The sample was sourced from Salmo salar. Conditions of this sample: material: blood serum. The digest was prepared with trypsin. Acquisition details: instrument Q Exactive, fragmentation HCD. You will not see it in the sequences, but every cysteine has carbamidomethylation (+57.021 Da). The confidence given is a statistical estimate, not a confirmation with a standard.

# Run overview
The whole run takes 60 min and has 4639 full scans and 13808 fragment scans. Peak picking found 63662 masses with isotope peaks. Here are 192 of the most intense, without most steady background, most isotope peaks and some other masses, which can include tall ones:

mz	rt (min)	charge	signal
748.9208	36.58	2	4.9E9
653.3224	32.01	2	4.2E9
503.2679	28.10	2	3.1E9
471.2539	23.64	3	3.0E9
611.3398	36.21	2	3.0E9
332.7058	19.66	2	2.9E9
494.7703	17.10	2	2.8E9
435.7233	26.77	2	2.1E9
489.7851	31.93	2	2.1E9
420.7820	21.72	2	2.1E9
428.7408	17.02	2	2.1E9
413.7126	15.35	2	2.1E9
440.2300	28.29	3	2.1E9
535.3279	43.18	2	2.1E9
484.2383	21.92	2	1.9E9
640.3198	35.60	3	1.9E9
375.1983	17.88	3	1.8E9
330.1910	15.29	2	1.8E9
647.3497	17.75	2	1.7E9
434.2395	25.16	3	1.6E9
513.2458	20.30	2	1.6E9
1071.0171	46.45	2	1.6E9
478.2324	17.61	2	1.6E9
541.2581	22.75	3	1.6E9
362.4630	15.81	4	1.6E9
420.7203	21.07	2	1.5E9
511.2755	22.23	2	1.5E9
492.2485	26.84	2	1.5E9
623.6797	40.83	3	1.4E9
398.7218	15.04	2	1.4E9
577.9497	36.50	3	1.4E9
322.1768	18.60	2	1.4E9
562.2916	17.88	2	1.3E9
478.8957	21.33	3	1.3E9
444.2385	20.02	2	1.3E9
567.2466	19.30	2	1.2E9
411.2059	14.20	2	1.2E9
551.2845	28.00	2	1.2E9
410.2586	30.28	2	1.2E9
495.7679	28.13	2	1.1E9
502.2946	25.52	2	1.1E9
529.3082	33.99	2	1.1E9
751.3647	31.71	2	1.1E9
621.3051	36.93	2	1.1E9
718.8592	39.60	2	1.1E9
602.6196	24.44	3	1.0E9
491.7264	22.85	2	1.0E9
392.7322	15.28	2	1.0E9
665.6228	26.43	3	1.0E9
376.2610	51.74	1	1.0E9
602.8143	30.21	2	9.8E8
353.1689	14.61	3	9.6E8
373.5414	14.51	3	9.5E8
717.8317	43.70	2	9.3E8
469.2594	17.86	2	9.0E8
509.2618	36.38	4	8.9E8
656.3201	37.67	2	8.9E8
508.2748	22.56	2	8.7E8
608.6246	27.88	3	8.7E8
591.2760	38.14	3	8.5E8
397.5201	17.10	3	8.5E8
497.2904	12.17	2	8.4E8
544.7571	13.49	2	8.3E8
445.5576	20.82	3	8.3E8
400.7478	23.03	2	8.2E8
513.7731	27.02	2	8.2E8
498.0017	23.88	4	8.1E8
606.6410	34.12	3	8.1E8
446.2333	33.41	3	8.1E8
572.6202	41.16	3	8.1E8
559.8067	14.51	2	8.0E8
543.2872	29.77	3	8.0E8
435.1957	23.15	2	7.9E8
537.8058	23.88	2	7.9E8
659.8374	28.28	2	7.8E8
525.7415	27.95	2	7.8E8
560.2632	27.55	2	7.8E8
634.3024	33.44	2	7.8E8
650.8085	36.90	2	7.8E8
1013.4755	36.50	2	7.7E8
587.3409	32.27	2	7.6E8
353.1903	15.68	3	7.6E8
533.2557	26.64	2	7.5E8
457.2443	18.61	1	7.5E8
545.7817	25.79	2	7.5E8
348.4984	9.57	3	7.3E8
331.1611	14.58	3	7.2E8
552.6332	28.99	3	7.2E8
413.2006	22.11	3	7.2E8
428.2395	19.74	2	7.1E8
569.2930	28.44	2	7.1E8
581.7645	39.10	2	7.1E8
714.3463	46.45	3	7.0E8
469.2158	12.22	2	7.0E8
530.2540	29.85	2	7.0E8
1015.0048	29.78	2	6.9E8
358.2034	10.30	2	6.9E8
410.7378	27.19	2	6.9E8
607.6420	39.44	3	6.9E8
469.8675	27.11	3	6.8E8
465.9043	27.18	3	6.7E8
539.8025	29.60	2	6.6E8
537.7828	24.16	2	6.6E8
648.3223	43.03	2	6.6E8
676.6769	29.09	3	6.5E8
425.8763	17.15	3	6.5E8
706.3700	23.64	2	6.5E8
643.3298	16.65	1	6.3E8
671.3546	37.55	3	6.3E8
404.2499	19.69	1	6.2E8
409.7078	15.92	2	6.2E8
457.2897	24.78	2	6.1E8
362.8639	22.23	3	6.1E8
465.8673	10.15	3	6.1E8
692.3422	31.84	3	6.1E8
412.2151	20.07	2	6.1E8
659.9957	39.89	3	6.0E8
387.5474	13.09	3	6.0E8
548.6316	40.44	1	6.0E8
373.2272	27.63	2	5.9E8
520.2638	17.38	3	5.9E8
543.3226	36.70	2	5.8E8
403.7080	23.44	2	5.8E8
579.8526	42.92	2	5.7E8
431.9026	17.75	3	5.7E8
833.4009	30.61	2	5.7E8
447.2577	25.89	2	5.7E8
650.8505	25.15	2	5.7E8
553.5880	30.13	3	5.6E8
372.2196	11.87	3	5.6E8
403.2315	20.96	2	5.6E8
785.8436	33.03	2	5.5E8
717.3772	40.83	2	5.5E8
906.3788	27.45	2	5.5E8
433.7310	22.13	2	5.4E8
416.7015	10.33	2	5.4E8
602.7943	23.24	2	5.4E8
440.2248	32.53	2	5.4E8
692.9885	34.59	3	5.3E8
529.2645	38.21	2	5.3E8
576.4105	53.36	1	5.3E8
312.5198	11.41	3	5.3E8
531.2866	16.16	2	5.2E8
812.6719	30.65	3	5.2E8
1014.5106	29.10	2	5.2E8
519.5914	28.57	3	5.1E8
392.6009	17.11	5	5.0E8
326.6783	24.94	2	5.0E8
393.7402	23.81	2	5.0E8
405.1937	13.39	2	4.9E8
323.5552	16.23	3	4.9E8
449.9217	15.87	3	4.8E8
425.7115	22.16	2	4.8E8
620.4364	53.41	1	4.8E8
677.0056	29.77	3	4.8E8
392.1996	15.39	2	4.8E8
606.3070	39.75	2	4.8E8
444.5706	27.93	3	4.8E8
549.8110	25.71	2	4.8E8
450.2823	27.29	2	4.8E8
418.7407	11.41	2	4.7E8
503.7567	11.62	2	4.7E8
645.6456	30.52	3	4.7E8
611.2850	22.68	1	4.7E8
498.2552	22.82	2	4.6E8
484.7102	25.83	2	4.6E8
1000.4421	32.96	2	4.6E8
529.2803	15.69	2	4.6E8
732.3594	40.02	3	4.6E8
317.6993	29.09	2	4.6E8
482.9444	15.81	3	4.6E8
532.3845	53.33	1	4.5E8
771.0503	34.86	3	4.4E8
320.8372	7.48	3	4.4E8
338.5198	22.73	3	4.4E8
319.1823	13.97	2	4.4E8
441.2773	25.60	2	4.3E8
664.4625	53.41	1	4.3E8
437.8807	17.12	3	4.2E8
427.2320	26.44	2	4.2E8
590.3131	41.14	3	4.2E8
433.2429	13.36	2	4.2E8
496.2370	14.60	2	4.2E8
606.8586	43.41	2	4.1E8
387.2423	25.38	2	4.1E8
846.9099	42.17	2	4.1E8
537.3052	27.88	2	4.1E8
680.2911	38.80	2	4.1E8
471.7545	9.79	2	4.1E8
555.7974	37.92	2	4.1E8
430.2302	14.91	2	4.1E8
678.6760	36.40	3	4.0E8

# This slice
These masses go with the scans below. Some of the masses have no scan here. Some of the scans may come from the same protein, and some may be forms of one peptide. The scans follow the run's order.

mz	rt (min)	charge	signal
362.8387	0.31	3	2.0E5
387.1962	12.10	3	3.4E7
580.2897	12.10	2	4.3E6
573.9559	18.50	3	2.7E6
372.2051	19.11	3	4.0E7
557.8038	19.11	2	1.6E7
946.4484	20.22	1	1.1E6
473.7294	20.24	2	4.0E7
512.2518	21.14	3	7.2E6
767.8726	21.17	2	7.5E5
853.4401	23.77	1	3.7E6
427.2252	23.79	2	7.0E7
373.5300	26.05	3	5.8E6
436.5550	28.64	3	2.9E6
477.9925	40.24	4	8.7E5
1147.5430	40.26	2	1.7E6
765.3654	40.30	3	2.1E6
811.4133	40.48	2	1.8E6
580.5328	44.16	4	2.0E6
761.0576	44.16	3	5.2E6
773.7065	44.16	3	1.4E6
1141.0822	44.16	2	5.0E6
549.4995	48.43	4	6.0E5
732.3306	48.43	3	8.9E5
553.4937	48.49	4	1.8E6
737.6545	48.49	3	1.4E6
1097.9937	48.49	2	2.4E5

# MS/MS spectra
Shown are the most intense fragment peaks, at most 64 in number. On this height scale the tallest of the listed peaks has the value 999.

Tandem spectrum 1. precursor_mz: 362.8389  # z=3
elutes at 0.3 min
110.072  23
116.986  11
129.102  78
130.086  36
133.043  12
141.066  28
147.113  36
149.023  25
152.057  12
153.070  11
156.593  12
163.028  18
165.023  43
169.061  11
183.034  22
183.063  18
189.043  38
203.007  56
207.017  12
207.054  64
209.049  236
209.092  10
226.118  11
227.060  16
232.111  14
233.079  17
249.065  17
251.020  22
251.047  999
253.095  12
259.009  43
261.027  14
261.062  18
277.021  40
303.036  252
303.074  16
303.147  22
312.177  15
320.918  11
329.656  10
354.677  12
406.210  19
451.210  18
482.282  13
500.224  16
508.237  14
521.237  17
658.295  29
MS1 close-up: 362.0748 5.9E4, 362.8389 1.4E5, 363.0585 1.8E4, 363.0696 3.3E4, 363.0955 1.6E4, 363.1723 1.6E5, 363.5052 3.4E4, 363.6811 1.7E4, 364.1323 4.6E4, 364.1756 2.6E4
Leading candidate: ANKDHDCVK, probable
Source protein: Complement C4 (LOC106573398, A0ABM3EVL7)
Assigned peaks: 147.113 (y1+) | 406.210 (y3+) | 521.237 (y4+) | 658.295 (y5+) | 451.210 (y7++) | 508.237 (y8++) | 129.102 (y1-H2O+) | 130.086 (y1-NH3+) | 169.061 (b2-NH3+) | 110.072 (H immonium) | 133.043 (C(cam) immonium)

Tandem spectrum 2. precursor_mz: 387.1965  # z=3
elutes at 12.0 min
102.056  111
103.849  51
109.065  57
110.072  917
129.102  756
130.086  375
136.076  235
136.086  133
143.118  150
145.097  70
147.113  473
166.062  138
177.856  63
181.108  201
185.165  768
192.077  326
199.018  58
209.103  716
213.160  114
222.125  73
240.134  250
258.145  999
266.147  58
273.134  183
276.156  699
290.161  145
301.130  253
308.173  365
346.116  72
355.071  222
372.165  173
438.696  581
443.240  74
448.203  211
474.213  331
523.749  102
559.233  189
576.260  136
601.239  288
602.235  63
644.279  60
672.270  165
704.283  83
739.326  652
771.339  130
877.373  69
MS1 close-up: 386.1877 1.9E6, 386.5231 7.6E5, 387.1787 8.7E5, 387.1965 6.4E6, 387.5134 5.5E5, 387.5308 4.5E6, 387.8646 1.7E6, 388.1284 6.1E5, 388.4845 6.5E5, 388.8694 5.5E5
Leading candidate: IVAHYQGDEK, secure
Source protein: Complement C4 (LOC106573398, A0ABM3EVL7)
Assigned peaks: 147.113 (y1+) | 276.156 (y2+) | 448.203 (y4+) | 576.260 (y5+) | 739.326 (y6+) | 438.696 (y7++) | 474.213 (y8++) | 523.749 (y9++) | 213.160 (b2+) | 129.102 (y1-H2O+) | 130.086 (y1-NH3+) | 258.145 (y2-H2O+) | 559.233 (y5-NH3+) | 185.165 (a2+) | 181.108 (internal AH-CO) | 209.103 (internal AH) | 273.134 (internal HY-CO) | 301.130 (internal HY) | 308.173 (internal VAH) | 372.165 (internal AHY) | 102.056 (E immonium) | 110.072 (H immonium) | 136.076 (Y immonium)

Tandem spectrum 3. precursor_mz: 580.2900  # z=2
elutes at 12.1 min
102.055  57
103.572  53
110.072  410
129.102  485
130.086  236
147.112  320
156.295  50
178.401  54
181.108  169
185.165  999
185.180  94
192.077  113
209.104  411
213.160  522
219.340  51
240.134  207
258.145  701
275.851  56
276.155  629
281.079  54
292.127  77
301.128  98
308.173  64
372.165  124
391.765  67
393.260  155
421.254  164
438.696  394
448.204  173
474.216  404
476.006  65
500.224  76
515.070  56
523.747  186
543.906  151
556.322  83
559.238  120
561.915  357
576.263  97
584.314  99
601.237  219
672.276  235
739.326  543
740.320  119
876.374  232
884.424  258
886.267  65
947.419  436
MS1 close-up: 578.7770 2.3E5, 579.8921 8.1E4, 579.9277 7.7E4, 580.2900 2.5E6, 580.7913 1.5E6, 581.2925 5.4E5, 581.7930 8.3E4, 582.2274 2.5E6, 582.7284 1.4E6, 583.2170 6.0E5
Same neutral mass as scan 2, at another charge and at about the same time. The peaks in common include scan 2's y1+, y2+, y4+, y5+, y6+, y7++, y8++ and y9++.
Leading candidate: IVAHYQGDEK, secure
Source protein: Complement C4 (LOC106573398, A0ABM3EVL7)
Assigned peaks: 147.112 (y1+) | 276.155 (y2+) | 448.204 (y4+) | 576.263 (y5+) | 739.326 (y6+) | 876.374 (y7+) | 438.696 (y7++) | 947.419 (y8+) | 474.216 (y8++) | 523.747 (y9++) | 213.160 (b2+) | 421.254 (b4+) | 584.314 (b5+) | 884.424 (b8+) | 129.102 (y1-H2O+) | 130.086 (y1-NH3+) | 258.145 (y2-H2O+) | 559.238 (y5-NH3+) | 185.165 (a2+) | 393.260 (a4+) | 556.322 (a5+) | 181.108 (internal AH-CO) | 209.104 (internal AH) | 292.127 (internal YQ) | 301.128 (internal HY) | 308.173 (internal VAH) | 372.165 (internal AHY) | 500.224 (internal AHYQ) | 102.055 (E immonium) | 110.072 (H immonium)

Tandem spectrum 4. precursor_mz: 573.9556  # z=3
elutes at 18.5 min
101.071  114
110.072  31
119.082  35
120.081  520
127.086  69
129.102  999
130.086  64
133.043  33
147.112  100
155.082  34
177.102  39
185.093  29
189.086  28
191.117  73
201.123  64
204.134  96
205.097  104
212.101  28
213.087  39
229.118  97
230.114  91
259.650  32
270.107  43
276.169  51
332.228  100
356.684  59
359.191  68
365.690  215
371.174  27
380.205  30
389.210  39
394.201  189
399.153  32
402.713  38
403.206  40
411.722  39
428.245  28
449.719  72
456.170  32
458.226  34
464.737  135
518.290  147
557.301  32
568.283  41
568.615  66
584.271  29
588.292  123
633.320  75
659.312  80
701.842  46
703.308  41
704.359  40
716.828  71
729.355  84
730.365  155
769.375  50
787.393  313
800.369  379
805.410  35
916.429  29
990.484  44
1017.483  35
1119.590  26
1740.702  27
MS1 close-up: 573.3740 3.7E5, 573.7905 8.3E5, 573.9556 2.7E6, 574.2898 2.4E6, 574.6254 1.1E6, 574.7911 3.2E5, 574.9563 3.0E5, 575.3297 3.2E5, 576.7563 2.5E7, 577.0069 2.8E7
Leading candidate: FGLKEETQGPDGEKGK, secure
Source protein: Complement C4 (LOC106573398, A0ABM3EVL7)
Assigned peaks: 147.112 (y1+) | 204.134 (y2+) | 332.228 (y3+) | 518.290 (y5+) | 259.650 (y5++) | 633.320 (y6+) | 730.365 (y7+) | 365.690 (y7++) | 787.393 (y8+) | 394.201 (y8++) | 458.226 (y9++) | 701.842 (y13++) | 205.097 (b2+) | 704.359 (b6+) | 805.410 (b7+) | 403.206 (b7++) | 990.484 (b9+) | 129.102 (y1-H2O+) | 130.086 (y1-NH3+) | 356.684 (y7-H2O++) | 769.375 (y8-H2O+) | 449.719 (y9-NH3++) | 557.301 (b5-H2O+) | 916.429 (b8-NH3+) | 177.102 (a2+) | 568.283 (prec-NH3+++) | 127.086 (internal GP-CO) | 155.082 (internal GP) | 185.093 (internal PD-CO) | 212.101 (internal TQ-H2O) | 213.087 (internal PD) | 230.114 (internal TQ) | 270.107 (internal GPD) | 399.153 (internal PDGE) | 428.245 (internal GLKE) | 101.071 (Q immonium) | 120.081 (F immonium) | 568.615 (prec-NH3+++ 13C)

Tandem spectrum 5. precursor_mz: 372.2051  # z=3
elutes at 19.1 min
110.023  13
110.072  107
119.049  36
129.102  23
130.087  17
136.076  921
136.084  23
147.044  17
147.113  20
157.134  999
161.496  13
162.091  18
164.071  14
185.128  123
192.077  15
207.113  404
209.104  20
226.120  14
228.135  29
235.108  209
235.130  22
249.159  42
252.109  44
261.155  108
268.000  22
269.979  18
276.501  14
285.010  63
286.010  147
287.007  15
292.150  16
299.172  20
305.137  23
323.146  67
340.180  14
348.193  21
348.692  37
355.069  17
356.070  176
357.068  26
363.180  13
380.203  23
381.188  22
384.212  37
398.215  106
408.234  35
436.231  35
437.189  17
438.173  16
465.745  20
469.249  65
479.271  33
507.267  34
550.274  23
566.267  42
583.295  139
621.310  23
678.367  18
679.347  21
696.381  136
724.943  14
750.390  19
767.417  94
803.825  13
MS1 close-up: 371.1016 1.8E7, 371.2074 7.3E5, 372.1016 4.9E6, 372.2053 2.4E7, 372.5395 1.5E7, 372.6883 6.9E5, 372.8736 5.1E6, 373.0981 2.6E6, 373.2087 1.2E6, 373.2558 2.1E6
Leading candidate: AIYALNAHNK, secure
Source protein: Complement C4 (LOC106573398, A0ABM3EVL7)
Assigned peaks: 147.113 (y1+) | 261.155 (y2+) | 398.215 (y3+) | 469.249 (y4+) | 235.130 (y4++) | 583.295 (y5+) | 292.150 (y5++) | 696.381 (y6+) | 348.692 (y6++) | 767.417 (y7+) | 384.212 (y7++) | 465.745 (y8++) | 185.128 (b2+) | 348.193 (b3+) | 129.102 (y1-H2O+) | 130.087 (y1-NH3+) | 380.203 (y3-H2O+) | 381.188 (y3-NH3+) | 566.267 (y5-NH3+) | 679.347 (y6-NH3+) | 340.180 (y6-NH3++) | 750.390 (y7-NH3+) | 157.134 (a2+) | 207.113 (internal YA-CO) | 209.104 (internal AH) | 228.135 (internal LN) | 235.108 (internal YA) | 252.109 (internal HN) | 299.172 (internal ALN) | 323.146 (internal NAH) | 436.231 (internal LNAH) | 437.189 (internal NAHN) | 110.072 (H immonium) | 136.076 (Y immonium)

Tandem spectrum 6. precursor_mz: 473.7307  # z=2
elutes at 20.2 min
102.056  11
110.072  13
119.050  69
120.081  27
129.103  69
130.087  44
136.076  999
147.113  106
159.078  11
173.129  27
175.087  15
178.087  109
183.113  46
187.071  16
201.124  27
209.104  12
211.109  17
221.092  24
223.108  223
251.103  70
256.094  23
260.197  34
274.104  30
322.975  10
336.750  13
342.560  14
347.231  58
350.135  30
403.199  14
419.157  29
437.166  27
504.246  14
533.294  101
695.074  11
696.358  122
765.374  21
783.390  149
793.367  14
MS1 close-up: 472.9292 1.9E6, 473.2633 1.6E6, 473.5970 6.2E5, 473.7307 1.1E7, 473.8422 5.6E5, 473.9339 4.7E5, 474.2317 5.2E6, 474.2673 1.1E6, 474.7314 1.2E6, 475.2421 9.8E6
Leading candidate: YSYGESIK, secure
Source protein: Complement C4 (LOC106573398, A0ABM3EVL7)
Assigned peaks: 147.113 (y1+) | 260.197 (y2+) | 347.231 (y3+) | 533.294 (y5+) | 696.358 (y6+) | 783.390 (y7+) | 251.103 (b2+) | 129.103 (y1-H2O+) | 130.087 (y1-NH3+) | 765.374 (y7-H2O+) | 223.108 (a2+) | 159.078 (internal GE-CO) | 173.129 (internal SI-CO) | 183.113 (internal SI-H2O) | 187.071 (internal GE) | 201.124 (internal SI) | 221.092 (internal YG) | 256.094 (internal GES-H2O) | 274.104 (internal GES) | 350.135 (internal YGE) | 437.166 (internal SYGE) | 102.056 (E immonium) | 136.076 (Y immonium)

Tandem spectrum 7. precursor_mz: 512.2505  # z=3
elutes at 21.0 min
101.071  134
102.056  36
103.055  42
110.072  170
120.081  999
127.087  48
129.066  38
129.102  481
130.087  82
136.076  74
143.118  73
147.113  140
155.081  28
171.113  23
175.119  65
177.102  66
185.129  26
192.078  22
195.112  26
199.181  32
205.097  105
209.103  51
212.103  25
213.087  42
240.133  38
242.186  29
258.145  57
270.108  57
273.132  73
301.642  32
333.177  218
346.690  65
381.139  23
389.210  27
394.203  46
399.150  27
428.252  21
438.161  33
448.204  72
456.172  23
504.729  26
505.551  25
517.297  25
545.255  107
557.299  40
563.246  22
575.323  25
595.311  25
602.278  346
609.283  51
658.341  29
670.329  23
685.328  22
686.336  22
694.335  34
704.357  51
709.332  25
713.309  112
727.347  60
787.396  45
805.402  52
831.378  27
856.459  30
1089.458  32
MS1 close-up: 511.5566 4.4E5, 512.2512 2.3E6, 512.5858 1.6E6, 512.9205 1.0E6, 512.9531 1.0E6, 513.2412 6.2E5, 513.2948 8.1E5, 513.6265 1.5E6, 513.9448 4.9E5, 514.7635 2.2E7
Compared with scan 4, this peptide measures about 185.12 Da lighter. Recurring here: that scan's b2+, b6+, b7+ and y1+. Shifted by that mass, divided by the ion's charge: that scan's y5+ to 333.177 (y3+ here), y6+ to 448.204 (y4+ here), y7+ to 545.255 (y5+ here), y7++ to 273.132 (y5++ here), y8+ to 602.278 (y6+ here).
Leading candidate: FGLKEETQGPDGEK, secure
Source protein: Complement C4 (LOC106573398, A0ABM3EVL7)
Assigned peaks: 147.113 (y1+) | 333.177 (y3+) | 448.204 (y4+) | 545.255 (y5+) | 273.132 (y5++) | 602.278 (y6+) | 301.642 (y6++) | 831.378 (y8+) | 1089.458 (y10+) | 609.283 (y11++) | 694.335 (y13++) | 205.097 (b2+) | 575.323 (b5+) | 704.357 (b6+) | 805.402 (b7+) | 129.102 (y1-H2O+) | 130.087 (y1-NH3+) | 258.145 (y2-H2O+) | 713.309 (y7-NH3+) | 685.328 (y13-H2O++) | 557.299 (b5-H2O+) | 787.396 (b7-H2O+) | 394.203 (b7-H2O++) | 177.102 (a2+) | 127.087 (internal GP-CO) | 143.118 (internal GL-CO) | 155.081 (internal GP) | 171.113 (internal GL) | 213.087 (internal PD) | 242.186 (internal LK) | 270.108 (internal GPD) | 399.150 (internal PDGE) | 428.252 (internal GLKE) | 101.071 (Q immonium) | 102.056 (E immonium) | 120.081 (F immonium)

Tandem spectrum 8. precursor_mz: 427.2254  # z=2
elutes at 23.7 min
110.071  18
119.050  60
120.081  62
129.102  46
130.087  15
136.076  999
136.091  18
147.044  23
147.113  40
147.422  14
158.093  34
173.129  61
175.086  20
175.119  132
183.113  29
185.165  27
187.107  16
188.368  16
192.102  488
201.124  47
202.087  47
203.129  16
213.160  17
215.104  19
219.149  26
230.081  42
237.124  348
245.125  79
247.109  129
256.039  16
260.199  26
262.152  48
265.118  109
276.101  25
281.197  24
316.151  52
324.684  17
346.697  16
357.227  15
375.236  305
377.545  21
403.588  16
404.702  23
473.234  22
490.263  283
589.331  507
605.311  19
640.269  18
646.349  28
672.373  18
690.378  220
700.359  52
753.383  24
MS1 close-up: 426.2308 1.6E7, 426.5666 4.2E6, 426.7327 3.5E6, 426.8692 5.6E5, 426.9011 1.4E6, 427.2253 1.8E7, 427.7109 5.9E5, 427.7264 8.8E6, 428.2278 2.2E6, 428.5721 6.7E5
Leading candidate: YTVDLSR, secure
Source protein: Complement C4 (LOC106573398, A0ABM3EVL7)
Assigned peaks: 175.119 (y1+) | 262.152 (y2+) | 375.236 (y3+) | 490.263 (y4+) | 589.331 (y5+) | 690.378 (y6+) | 265.118 (b2+) | 158.093 (y1-NH3+) | 245.125 (y2-NH3+) | 357.227 (y3-H2O+) | 473.234 (y4-NH3+) | 672.373 (y6-H2O+) | 247.109 (b2-H2O+) | 237.124 (a2+) | 173.129 (internal TV-CO) | 183.113 (internal TV-H2O) | 187.107 (internal VD-CO) | 201.124 (internal TV) | 215.104 (internal VD) | 316.151 (internal TVD) | 136.076 (Y immonium)

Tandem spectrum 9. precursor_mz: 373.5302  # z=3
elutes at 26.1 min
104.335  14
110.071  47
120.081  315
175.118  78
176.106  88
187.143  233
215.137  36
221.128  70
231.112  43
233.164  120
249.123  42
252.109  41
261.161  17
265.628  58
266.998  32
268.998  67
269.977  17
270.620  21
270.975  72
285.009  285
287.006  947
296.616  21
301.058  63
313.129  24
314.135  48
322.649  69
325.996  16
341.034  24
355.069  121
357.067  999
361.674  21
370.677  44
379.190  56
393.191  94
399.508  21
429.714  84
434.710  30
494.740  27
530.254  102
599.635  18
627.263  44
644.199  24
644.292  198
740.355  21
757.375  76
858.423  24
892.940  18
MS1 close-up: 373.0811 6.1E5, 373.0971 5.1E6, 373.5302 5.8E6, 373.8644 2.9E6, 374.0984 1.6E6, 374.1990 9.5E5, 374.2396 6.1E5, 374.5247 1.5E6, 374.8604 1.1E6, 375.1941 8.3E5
Leading candidate: IFTLNHSMR, secure
Source protein: Complement C4 (LOC106573398, A0ABM3EVL7)
Assigned peaks: 175.118 (y1+) | 393.191 (y3+) | 530.254 (y4+) | 265.628 (y4++) | 644.292 (y5+) | 322.649 (y5++) | 757.375 (y6+) | 379.190 (y6++) | 858.423 (y7+) | 429.714 (y7++) | 261.161 (b2+) | 627.263 (y5-NH3+) | 314.135 (y5-NH3++) | 740.355 (y6-NH3+) | 370.677 (y6-NH3++) | 494.740 (y8-NH3++) | 233.164 (a2+) | 110.071 (H immonium) | 120.081 (F immonium)

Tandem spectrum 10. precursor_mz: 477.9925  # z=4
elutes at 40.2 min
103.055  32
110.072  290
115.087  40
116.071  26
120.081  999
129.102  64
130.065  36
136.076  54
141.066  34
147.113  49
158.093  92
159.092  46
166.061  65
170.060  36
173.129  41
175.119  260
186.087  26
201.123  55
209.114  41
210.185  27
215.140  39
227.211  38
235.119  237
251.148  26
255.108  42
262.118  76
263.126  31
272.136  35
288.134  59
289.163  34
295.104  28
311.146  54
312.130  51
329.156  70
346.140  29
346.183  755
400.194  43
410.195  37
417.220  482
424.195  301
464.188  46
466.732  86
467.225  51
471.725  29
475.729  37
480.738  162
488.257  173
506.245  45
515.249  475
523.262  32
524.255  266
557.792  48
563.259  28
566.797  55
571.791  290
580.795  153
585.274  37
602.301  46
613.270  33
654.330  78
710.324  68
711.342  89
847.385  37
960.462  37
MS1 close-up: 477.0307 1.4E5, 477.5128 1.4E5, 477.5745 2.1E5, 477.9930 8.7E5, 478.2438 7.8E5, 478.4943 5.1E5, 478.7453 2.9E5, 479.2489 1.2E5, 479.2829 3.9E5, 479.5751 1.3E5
Leading candidate: PHNDVFHISIFNAAGNR, secure
Source protein: Complement C4 (LOC106573398, A0ABM3EVL7)
Assigned peaks: 175.119 (y1+) | 289.163 (y2+) | 346.183 (y3+) | 417.220 (y4+) | 209.114 (y4++) | 488.257 (y5+) | 602.301 (y6+) | 235.119 (b2+) | 464.188 (b4+) | 563.259 (b5+) | 710.324 (b6+) | 847.385 (b7+) | 424.195 (b7++) | 960.462 (b8+) | 480.738 (b8++) | 524.255 (b9++) | 580.795 (b10++) | 654.330 (b11++) | 158.093 (y1-NH3+) | 272.136 (y2-NH3+) | 329.156 (y3-NH3+) | 400.194 (y4-NH3+) | 585.274 (y6-NH3+) | 466.732 (y9-NH3++) | 515.249 (b9-H2O++) | 571.791 (b10-H2O++) | 173.129 (internal IS-CO) | 186.087 (internal NA) | 201.123 (internal IS) | 251.148 (internal HI) | 262.118 (internal FN) | 110.072 (H immonium) | 120.081 (F immonium)

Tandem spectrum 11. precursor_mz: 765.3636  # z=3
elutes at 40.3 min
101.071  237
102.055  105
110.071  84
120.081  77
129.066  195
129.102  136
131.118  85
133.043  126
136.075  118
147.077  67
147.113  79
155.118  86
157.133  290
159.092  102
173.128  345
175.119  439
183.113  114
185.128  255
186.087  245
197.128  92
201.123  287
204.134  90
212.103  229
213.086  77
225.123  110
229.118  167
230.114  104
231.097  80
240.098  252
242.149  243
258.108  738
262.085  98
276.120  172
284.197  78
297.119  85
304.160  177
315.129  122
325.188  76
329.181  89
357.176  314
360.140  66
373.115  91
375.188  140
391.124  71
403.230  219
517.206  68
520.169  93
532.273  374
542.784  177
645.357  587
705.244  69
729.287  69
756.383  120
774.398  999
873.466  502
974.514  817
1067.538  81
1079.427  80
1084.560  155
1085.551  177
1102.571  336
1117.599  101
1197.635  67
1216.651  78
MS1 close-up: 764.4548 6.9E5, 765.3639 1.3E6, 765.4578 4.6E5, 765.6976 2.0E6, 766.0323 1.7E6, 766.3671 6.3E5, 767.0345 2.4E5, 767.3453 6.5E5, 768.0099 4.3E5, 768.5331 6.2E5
Leading candidate: SSTVCTEEGQIQTVELEVER, secure
Source protein: Complement C4 (LOC106573398, A0ABM3EVL7)
Assigned peaks: 175.119 (y1+) | 304.160 (y2+) | 403.230 (y3+) | 532.273 (y4+) | 645.357 (y5+) | 774.398 (y6+) | 873.466 (y7+) | 974.514 (y8+) | 1102.571 (y9+) | 276.120 (b3+) | 375.188 (b4+) | 1079.427 (b10+) | 756.383 (y6-H2O+) | 1084.560 (y9-H2O+) | 1085.551 (y9-NH3+) | 542.784 (y9-H2O++) | 258.108 (b3-H2O+) | 357.176 (b4-H2O+) | 517.206 (b5-H2O+) | 147.077 (a2+) | 173.128 (internal TV-CO) | 183.113 (internal TV-H2O) | 186.087 (internal GQ) | 201.123 (internal TV) | 212.103 (internal QT-H2O) | 213.086 (internal TE-H2O) | 229.118 (internal VE) | 230.114 (internal QT) | 231.097 (internal TE) | 242.149 (internal QI) | 262.085 (internal CT) | 297.119 (internal EGQ-H2O) | 315.129 (internal EGQ) | 329.181 (internal QTV) | 360.140 (internal TEE) | 520.169 (internal CTEE) | 101.071 (Q immonium) | 102.055 (E immonium) | 133.043 (C(cam) immonium)

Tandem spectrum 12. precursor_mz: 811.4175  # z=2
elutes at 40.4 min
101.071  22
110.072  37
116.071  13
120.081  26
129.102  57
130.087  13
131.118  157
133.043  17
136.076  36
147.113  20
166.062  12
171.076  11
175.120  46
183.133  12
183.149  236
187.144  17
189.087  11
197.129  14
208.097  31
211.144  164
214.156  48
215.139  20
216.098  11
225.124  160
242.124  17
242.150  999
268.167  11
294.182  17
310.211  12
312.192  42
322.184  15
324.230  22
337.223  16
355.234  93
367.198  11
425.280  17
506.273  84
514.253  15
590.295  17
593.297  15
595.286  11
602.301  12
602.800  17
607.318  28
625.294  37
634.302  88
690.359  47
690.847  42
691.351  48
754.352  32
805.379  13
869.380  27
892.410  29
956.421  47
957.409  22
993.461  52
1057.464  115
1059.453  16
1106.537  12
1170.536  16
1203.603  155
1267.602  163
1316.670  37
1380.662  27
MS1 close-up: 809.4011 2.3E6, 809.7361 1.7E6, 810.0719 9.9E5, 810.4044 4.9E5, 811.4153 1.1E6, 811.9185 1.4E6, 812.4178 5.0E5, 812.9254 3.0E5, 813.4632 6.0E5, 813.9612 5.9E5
Leading candidate: IQLPITSDM(+15.99)TPSFR, secure
Source protein: Complement C4 (LOC106573398, A0ABM3EVL7)
Assigned peaks: 175.120 (y1+) | 322.184 (y2+) | 506.273 (y4+) | 607.318 (y5+) | 754.352 (y6+) | 869.380 (y7+) | 956.421 (y8+) | 1057.464 (y9+) | 1170.536 (y10+) | 1267.602 (y11+) | 634.302 (y11++) | 1380.662 (y12+) | 690.847 (y12++) | 242.150 (b2+) | 355.234 (b3+) | 590.295 (y5-NH3+) | 690.359 (y6-CH4SO+) | 805.379 (y7-CH4SO+) | 993.461 (y9-CH4SO+) | 1203.603 (y11-CH4SO+) | 602.301 (y11-CH4SO++) | 625.294 (y11-H2O++) | 225.124 (b2-NH3+) | 337.223 (b3-H2O+) | 214.156 (a2+) | 171.076 (internal TS-H2O) | 183.149 (internal LP-CO) | 187.144 (internal IT-CO) | 189.087 (internal TS) | 197.129 (internal IT-H2O) | 211.144 (internal LP) | 215.139 (internal IT) | 294.182 (internal PIT-H2O) | 312.192 (internal PIT) | 324.230 (internal LPI) | 514.253 (internal PITSD) | 101.071 (Q immonium) | 120.081 (F immonium) | 602.800 (y11-CH4SO++ 13C) | 691.351 (y12++ 13C)

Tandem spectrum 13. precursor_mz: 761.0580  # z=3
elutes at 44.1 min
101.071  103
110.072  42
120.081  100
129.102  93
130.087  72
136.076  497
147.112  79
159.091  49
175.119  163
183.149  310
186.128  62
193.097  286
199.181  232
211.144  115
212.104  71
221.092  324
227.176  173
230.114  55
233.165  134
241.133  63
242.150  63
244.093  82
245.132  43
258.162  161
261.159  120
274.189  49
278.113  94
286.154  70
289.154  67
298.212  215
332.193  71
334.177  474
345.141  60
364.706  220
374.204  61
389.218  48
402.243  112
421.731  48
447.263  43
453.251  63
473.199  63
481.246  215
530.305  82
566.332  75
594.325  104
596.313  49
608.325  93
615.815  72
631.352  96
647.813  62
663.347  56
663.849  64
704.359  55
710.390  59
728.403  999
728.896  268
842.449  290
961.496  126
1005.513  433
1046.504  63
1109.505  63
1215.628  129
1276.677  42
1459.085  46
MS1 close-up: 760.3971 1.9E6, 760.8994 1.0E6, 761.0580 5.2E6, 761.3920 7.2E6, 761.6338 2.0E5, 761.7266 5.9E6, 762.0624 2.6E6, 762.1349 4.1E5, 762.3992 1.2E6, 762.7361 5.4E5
Leading candidate: GYIFIQTDQPIYNPTQQVR, secure
Source protein: Complement C4 (LOC106573398, A0ABM3EVL7)
Assigned peaks: 175.119 (y1+) | 274.189 (y2+) | 402.243 (y3+) | 530.305 (y4+) | 631.352 (y5+) | 728.403 (y6+) | 364.706 (y6++) | 842.449 (y7+) | 421.731 (y7++) | 1005.513 (y8+) | 608.325 (y10++) | 221.092 (b2+) | 334.177 (b3+) | 481.246 (b4+) | 594.325 (b5+) | 710.390 (y6-H2O+) | 663.347 (y11-H2O++) | 663.849 (y11-NH3++) | 193.097 (a2+) | 453.251 (a4+) | 566.332 (a5+) | 183.149 (internal PI-CO) | 211.144 (internal PI) | 212.104 (internal NP) | 230.114 (internal QT) | 233.165 (internal IF-CO) | 242.150 (internal IQ) | 244.093 (internal DQ) | 261.159 (internal IF) | 278.113 (internal YN) | 345.141 (internal QTD) | 389.218 (internal FIQ) | 473.199 (internal QTDQ) | 101.071 (Q immonium) | 120.081 (F immonium) | 136.076 (Y immonium)

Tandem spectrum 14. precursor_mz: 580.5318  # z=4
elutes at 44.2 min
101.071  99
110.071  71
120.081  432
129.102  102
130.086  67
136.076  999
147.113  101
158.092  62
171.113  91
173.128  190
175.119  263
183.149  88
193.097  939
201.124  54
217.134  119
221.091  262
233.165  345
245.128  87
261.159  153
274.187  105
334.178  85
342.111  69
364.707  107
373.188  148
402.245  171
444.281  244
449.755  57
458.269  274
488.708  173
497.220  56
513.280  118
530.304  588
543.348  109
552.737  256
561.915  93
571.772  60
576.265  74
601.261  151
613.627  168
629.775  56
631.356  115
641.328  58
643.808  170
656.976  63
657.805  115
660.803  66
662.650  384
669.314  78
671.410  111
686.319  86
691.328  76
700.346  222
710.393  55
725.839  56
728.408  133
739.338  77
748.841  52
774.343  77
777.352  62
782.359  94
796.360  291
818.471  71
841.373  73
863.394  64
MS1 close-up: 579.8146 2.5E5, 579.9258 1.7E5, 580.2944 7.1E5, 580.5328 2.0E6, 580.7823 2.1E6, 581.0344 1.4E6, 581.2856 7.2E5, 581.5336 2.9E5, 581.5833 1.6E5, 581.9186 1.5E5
Relative to scan 13, this peptide measures about 37.95 Da heavier. The peaks in common include scan 13's b3+, y1+, y2+, y3+, y4+, y5+, y6+ and y6++.
Leading candidate: GYIFIQTDQPIYNPTQQVR + a calcium ion in place of two protons (+37.947 Da) (site open), probable
Source protein: Complement C4 (LOC106573398, A0ABM3EVL7)
Assigned peaks: 175.119 (y1+) | 274.187 (y2+) | 402.245 (y3+) | 530.304 (y4+) | 631.356 (y5+) | 728.408 (y6+) | 364.707 (y6++) | 748.841 (y12++) | 863.394 (y14++) | 221.091 (b2+) | 334.178 (b3+) | 158.092 (y1-NH3+) | 513.280 (y4-NH3+) | 710.393 (y6-H2O+) | 193.097 (a2+) | 233.165 (internal IF-CO) | 261.159 (internal IF) | 101.071 (Q immonium) | 120.081 (F immonium) | 136.076 (Y immonium)

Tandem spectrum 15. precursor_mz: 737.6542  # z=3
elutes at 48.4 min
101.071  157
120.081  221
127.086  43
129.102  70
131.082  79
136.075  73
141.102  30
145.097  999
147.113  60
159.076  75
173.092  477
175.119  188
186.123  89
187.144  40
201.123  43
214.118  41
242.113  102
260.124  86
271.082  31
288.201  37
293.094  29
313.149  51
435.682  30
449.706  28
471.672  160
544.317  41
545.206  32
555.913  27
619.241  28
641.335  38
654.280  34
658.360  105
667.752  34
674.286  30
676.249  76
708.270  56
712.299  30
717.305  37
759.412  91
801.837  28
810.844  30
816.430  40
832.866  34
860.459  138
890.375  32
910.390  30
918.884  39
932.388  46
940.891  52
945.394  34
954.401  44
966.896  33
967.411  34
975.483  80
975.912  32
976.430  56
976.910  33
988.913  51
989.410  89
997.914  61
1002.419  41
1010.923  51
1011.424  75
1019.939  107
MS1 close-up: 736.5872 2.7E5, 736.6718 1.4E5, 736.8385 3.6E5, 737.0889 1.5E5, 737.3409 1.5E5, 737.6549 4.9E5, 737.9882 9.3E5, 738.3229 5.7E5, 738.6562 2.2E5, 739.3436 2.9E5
Leading candidate: TASATDIEDFFDTTNQQIR plus a calcium ion in place of two protons (+37.947 Da), site not determined, probable
Source protein: Complement C4 (LOC106573398, A0ABM3EVL7)
Assigned peaks: 175.119 (y1+) | 288.201 (y2+) | 544.317 (y4+) | 658.360 (y5+) | 759.412 (y6+) | 860.459 (y7+) | 975.483 (y8+) | 832.866 (y13++) | 890.375 (y14++) | 940.891 (y15++) | 976.430 (y16++) | 1019.939 (y17++) | 173.092 (b2+) | 260.124 (b3+) | 641.335 (y5-NH3+) | 932.388 (y15-NH3++) | 967.411 (y16-H2O++) | 1010.923 (y17-H2O++) | 1011.424 (y17-NH3++) | 242.113 (b3-H2O+) | 313.149 (b4-H2O+) | 145.097 (a2+) | 131.082 (internal AS-CO) | 159.076 (internal AS) | 101.071 (Q immonium) | 120.081 (F immonium)

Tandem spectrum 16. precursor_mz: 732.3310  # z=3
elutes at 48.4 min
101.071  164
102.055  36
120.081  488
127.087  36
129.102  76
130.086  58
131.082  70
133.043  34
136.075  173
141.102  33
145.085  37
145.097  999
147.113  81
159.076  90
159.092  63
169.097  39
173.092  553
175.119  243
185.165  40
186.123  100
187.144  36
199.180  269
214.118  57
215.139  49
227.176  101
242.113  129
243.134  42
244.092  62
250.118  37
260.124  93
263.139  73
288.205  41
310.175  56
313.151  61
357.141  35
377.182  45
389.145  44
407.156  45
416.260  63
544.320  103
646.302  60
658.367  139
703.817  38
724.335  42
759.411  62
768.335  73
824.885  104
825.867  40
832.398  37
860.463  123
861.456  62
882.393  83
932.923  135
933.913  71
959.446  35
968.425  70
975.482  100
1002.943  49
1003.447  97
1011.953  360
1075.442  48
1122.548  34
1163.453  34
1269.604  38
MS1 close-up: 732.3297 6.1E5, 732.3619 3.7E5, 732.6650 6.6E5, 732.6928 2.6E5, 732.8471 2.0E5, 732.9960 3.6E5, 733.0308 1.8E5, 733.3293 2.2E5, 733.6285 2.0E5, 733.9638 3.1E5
Relative to scan 15, the neutral mass is about 15.97 Da lighter. Recurring here: that scan's b3+, y1+, y2+, y4+, y5+, y6+, y7+ and y8+. Shifted by that mass, divided by the ion's charge: scan 15's y13++ to 824.885, y14++ to 882.393, y15++ to 932.923, y16++ to 968.425, y17++ to 1011.953.
Leading candidate: TASATDIEDFFDTTNQQIR with a sodium ion in place of a proton (+21.982 Da) (unlocalised), probable
Source protein: Complement C4 (LOC106573398, A0ABM3EVL7)
Assigned peaks: 175.119 (y1+) | 288.205 (y2+) | 416.260 (y3+) | 544.320 (y4+) | 658.367 (y5+) | 759.411 (y6+) | 860.463 (y7+) | 975.482 (y8+) | 1122.548 (y9+) | 1269.604 (y10+) | 703.817 (y11++) | 768.335 (y12++) | 824.885 (y13++) | 882.393 (y14++) | 932.923 (y15++) | 968.425 (y16++) | 1011.953 (y17++) | 173.092 (b2+) | 260.124 (b3+) | 959.446 (y16-H2O++) | 1002.943 (y17-H2O++) | 1003.447 (y17-NH3++) | 242.113 (b3-H2O+) | 313.151 (b4-H2O+) | 145.097 (a2+) | 131.082 (internal AS-CO) | 159.076 (internal AS) | 215.139 (internal IE-CO) | 243.134 (internal IE) | 101.071 (Q immonium) | 102.055 (E immonium) | 120.081 (F immonium)

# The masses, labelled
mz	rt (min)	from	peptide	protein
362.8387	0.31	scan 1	ANKDHDCVK	Complement C4 (A0ABM3EVL7)
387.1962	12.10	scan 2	IVAHYQGDEK	Complement C4 (A0ABM3EVL7)
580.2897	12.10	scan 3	IVAHYQGDEK	Complement C4 (A0ABM3EVL7)
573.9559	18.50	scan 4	FGLKEETQGPDGEKGK	Complement C4 (A0ABM3EVL7)
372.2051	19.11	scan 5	AIYALNAHNK	Complement C4 (A0ABM3EVL7)
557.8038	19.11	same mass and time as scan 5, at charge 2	AIYALNAHNK	Complement C4 (A0ABM3EVL7)
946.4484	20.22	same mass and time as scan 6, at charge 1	YSYGESIK	Complement C4 (A0ABM3EVL7)
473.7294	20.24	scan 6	YSYGESIK	Complement C4 (A0ABM3EVL7)
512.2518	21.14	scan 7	FGLKEETQGPDGEK	Complement C4 (A0ABM3EVL7)
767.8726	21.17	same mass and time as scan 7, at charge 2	FGLKEETQGPDGEK	Complement C4 (A0ABM3EVL7)
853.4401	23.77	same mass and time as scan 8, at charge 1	YTVDLSR	Complement C4 (A0ABM3EVL7)
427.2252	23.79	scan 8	YTVDLSR	Complement C4 (A0ABM3EVL7)
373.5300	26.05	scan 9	IFTLNHSMR	Complement C4 (A0ABM3EVL7)
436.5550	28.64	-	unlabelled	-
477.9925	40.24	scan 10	PHNDVFHISIFNAAGNR	Complement C4 (A0ABM3EVL7)
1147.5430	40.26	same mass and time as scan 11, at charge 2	SSTVCTEEGQIQTVELEVER	Complement C4 (A0ABM3EVL7)
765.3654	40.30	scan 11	SSTVCTEEGQIQTVELEVER	Complement C4 (A0ABM3EVL7)
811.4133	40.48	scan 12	IQLPITSDM(+15.99)TPSFR	Complement C4 (A0ABM3EVL7)
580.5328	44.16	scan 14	GYIFIQTDQPIYNPTQQVR, carrying a calcium ion in place of two protons (+37.947 Da) at an undetermined site	Complement C4 (A0ABM3EVL7)
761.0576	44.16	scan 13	GYIFIQTDQPIYNPTQQVR	Complement C4 (A0ABM3EVL7)
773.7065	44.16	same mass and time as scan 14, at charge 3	GYIFIQTDQPIYNPTQQVR + a calcium ion in place of two protons (+37.947 Da) (site open)	Complement C4 (A0ABM3EVL7)
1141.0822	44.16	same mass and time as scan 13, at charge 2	GYIFIQTDQPIYNPTQQVR	Complement C4 (A0ABM3EVL7)
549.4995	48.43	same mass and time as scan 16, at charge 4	TASATDIEDFFDTTNQQIR plus a sodium ion in place of a proton (+21.982 Da), site not determined	Complement C4 (A0ABM3EVL7)
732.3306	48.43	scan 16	TASATDIEDFFDTTNQQIR and a sodium ion in place of a proton (+21.982 Da), position not fixed by the fragments	Complement C4 (A0ABM3EVL7)
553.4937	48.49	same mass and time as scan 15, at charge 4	TASATDIEDFFDTTNQQIR, carrying a calcium ion in place of two protons (+37.947 Da) at an undetermined site	Complement C4 (A0ABM3EVL7)
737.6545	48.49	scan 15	TASATDIEDFFDTTNQQIR, carrying a calcium ion in place of two protons (+37.947 Da) at an undetermined site	Complement C4 (A0ABM3EVL7)
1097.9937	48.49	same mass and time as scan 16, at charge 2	TASATDIEDFFDTTNQQIR + a sodium ion in place of a proton (+21.982 Da) (site open)	Complement C4 (A0ABM3EVL7)

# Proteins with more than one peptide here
- Scans 1, 2, 3, 4, 5, 6, 7, 8, 9, 10, 11, 12, 13, 14, 15 and 16: 13 peptides of Complement C4 (LOC106573398, A0ABM3EVL7). These scans cover residues 70-89, 125-143, 146-171, 202-211, 254-261, 268-283, 360-366, 512-525, 589-598, 706-714 and 742-760 of its 1724 residues.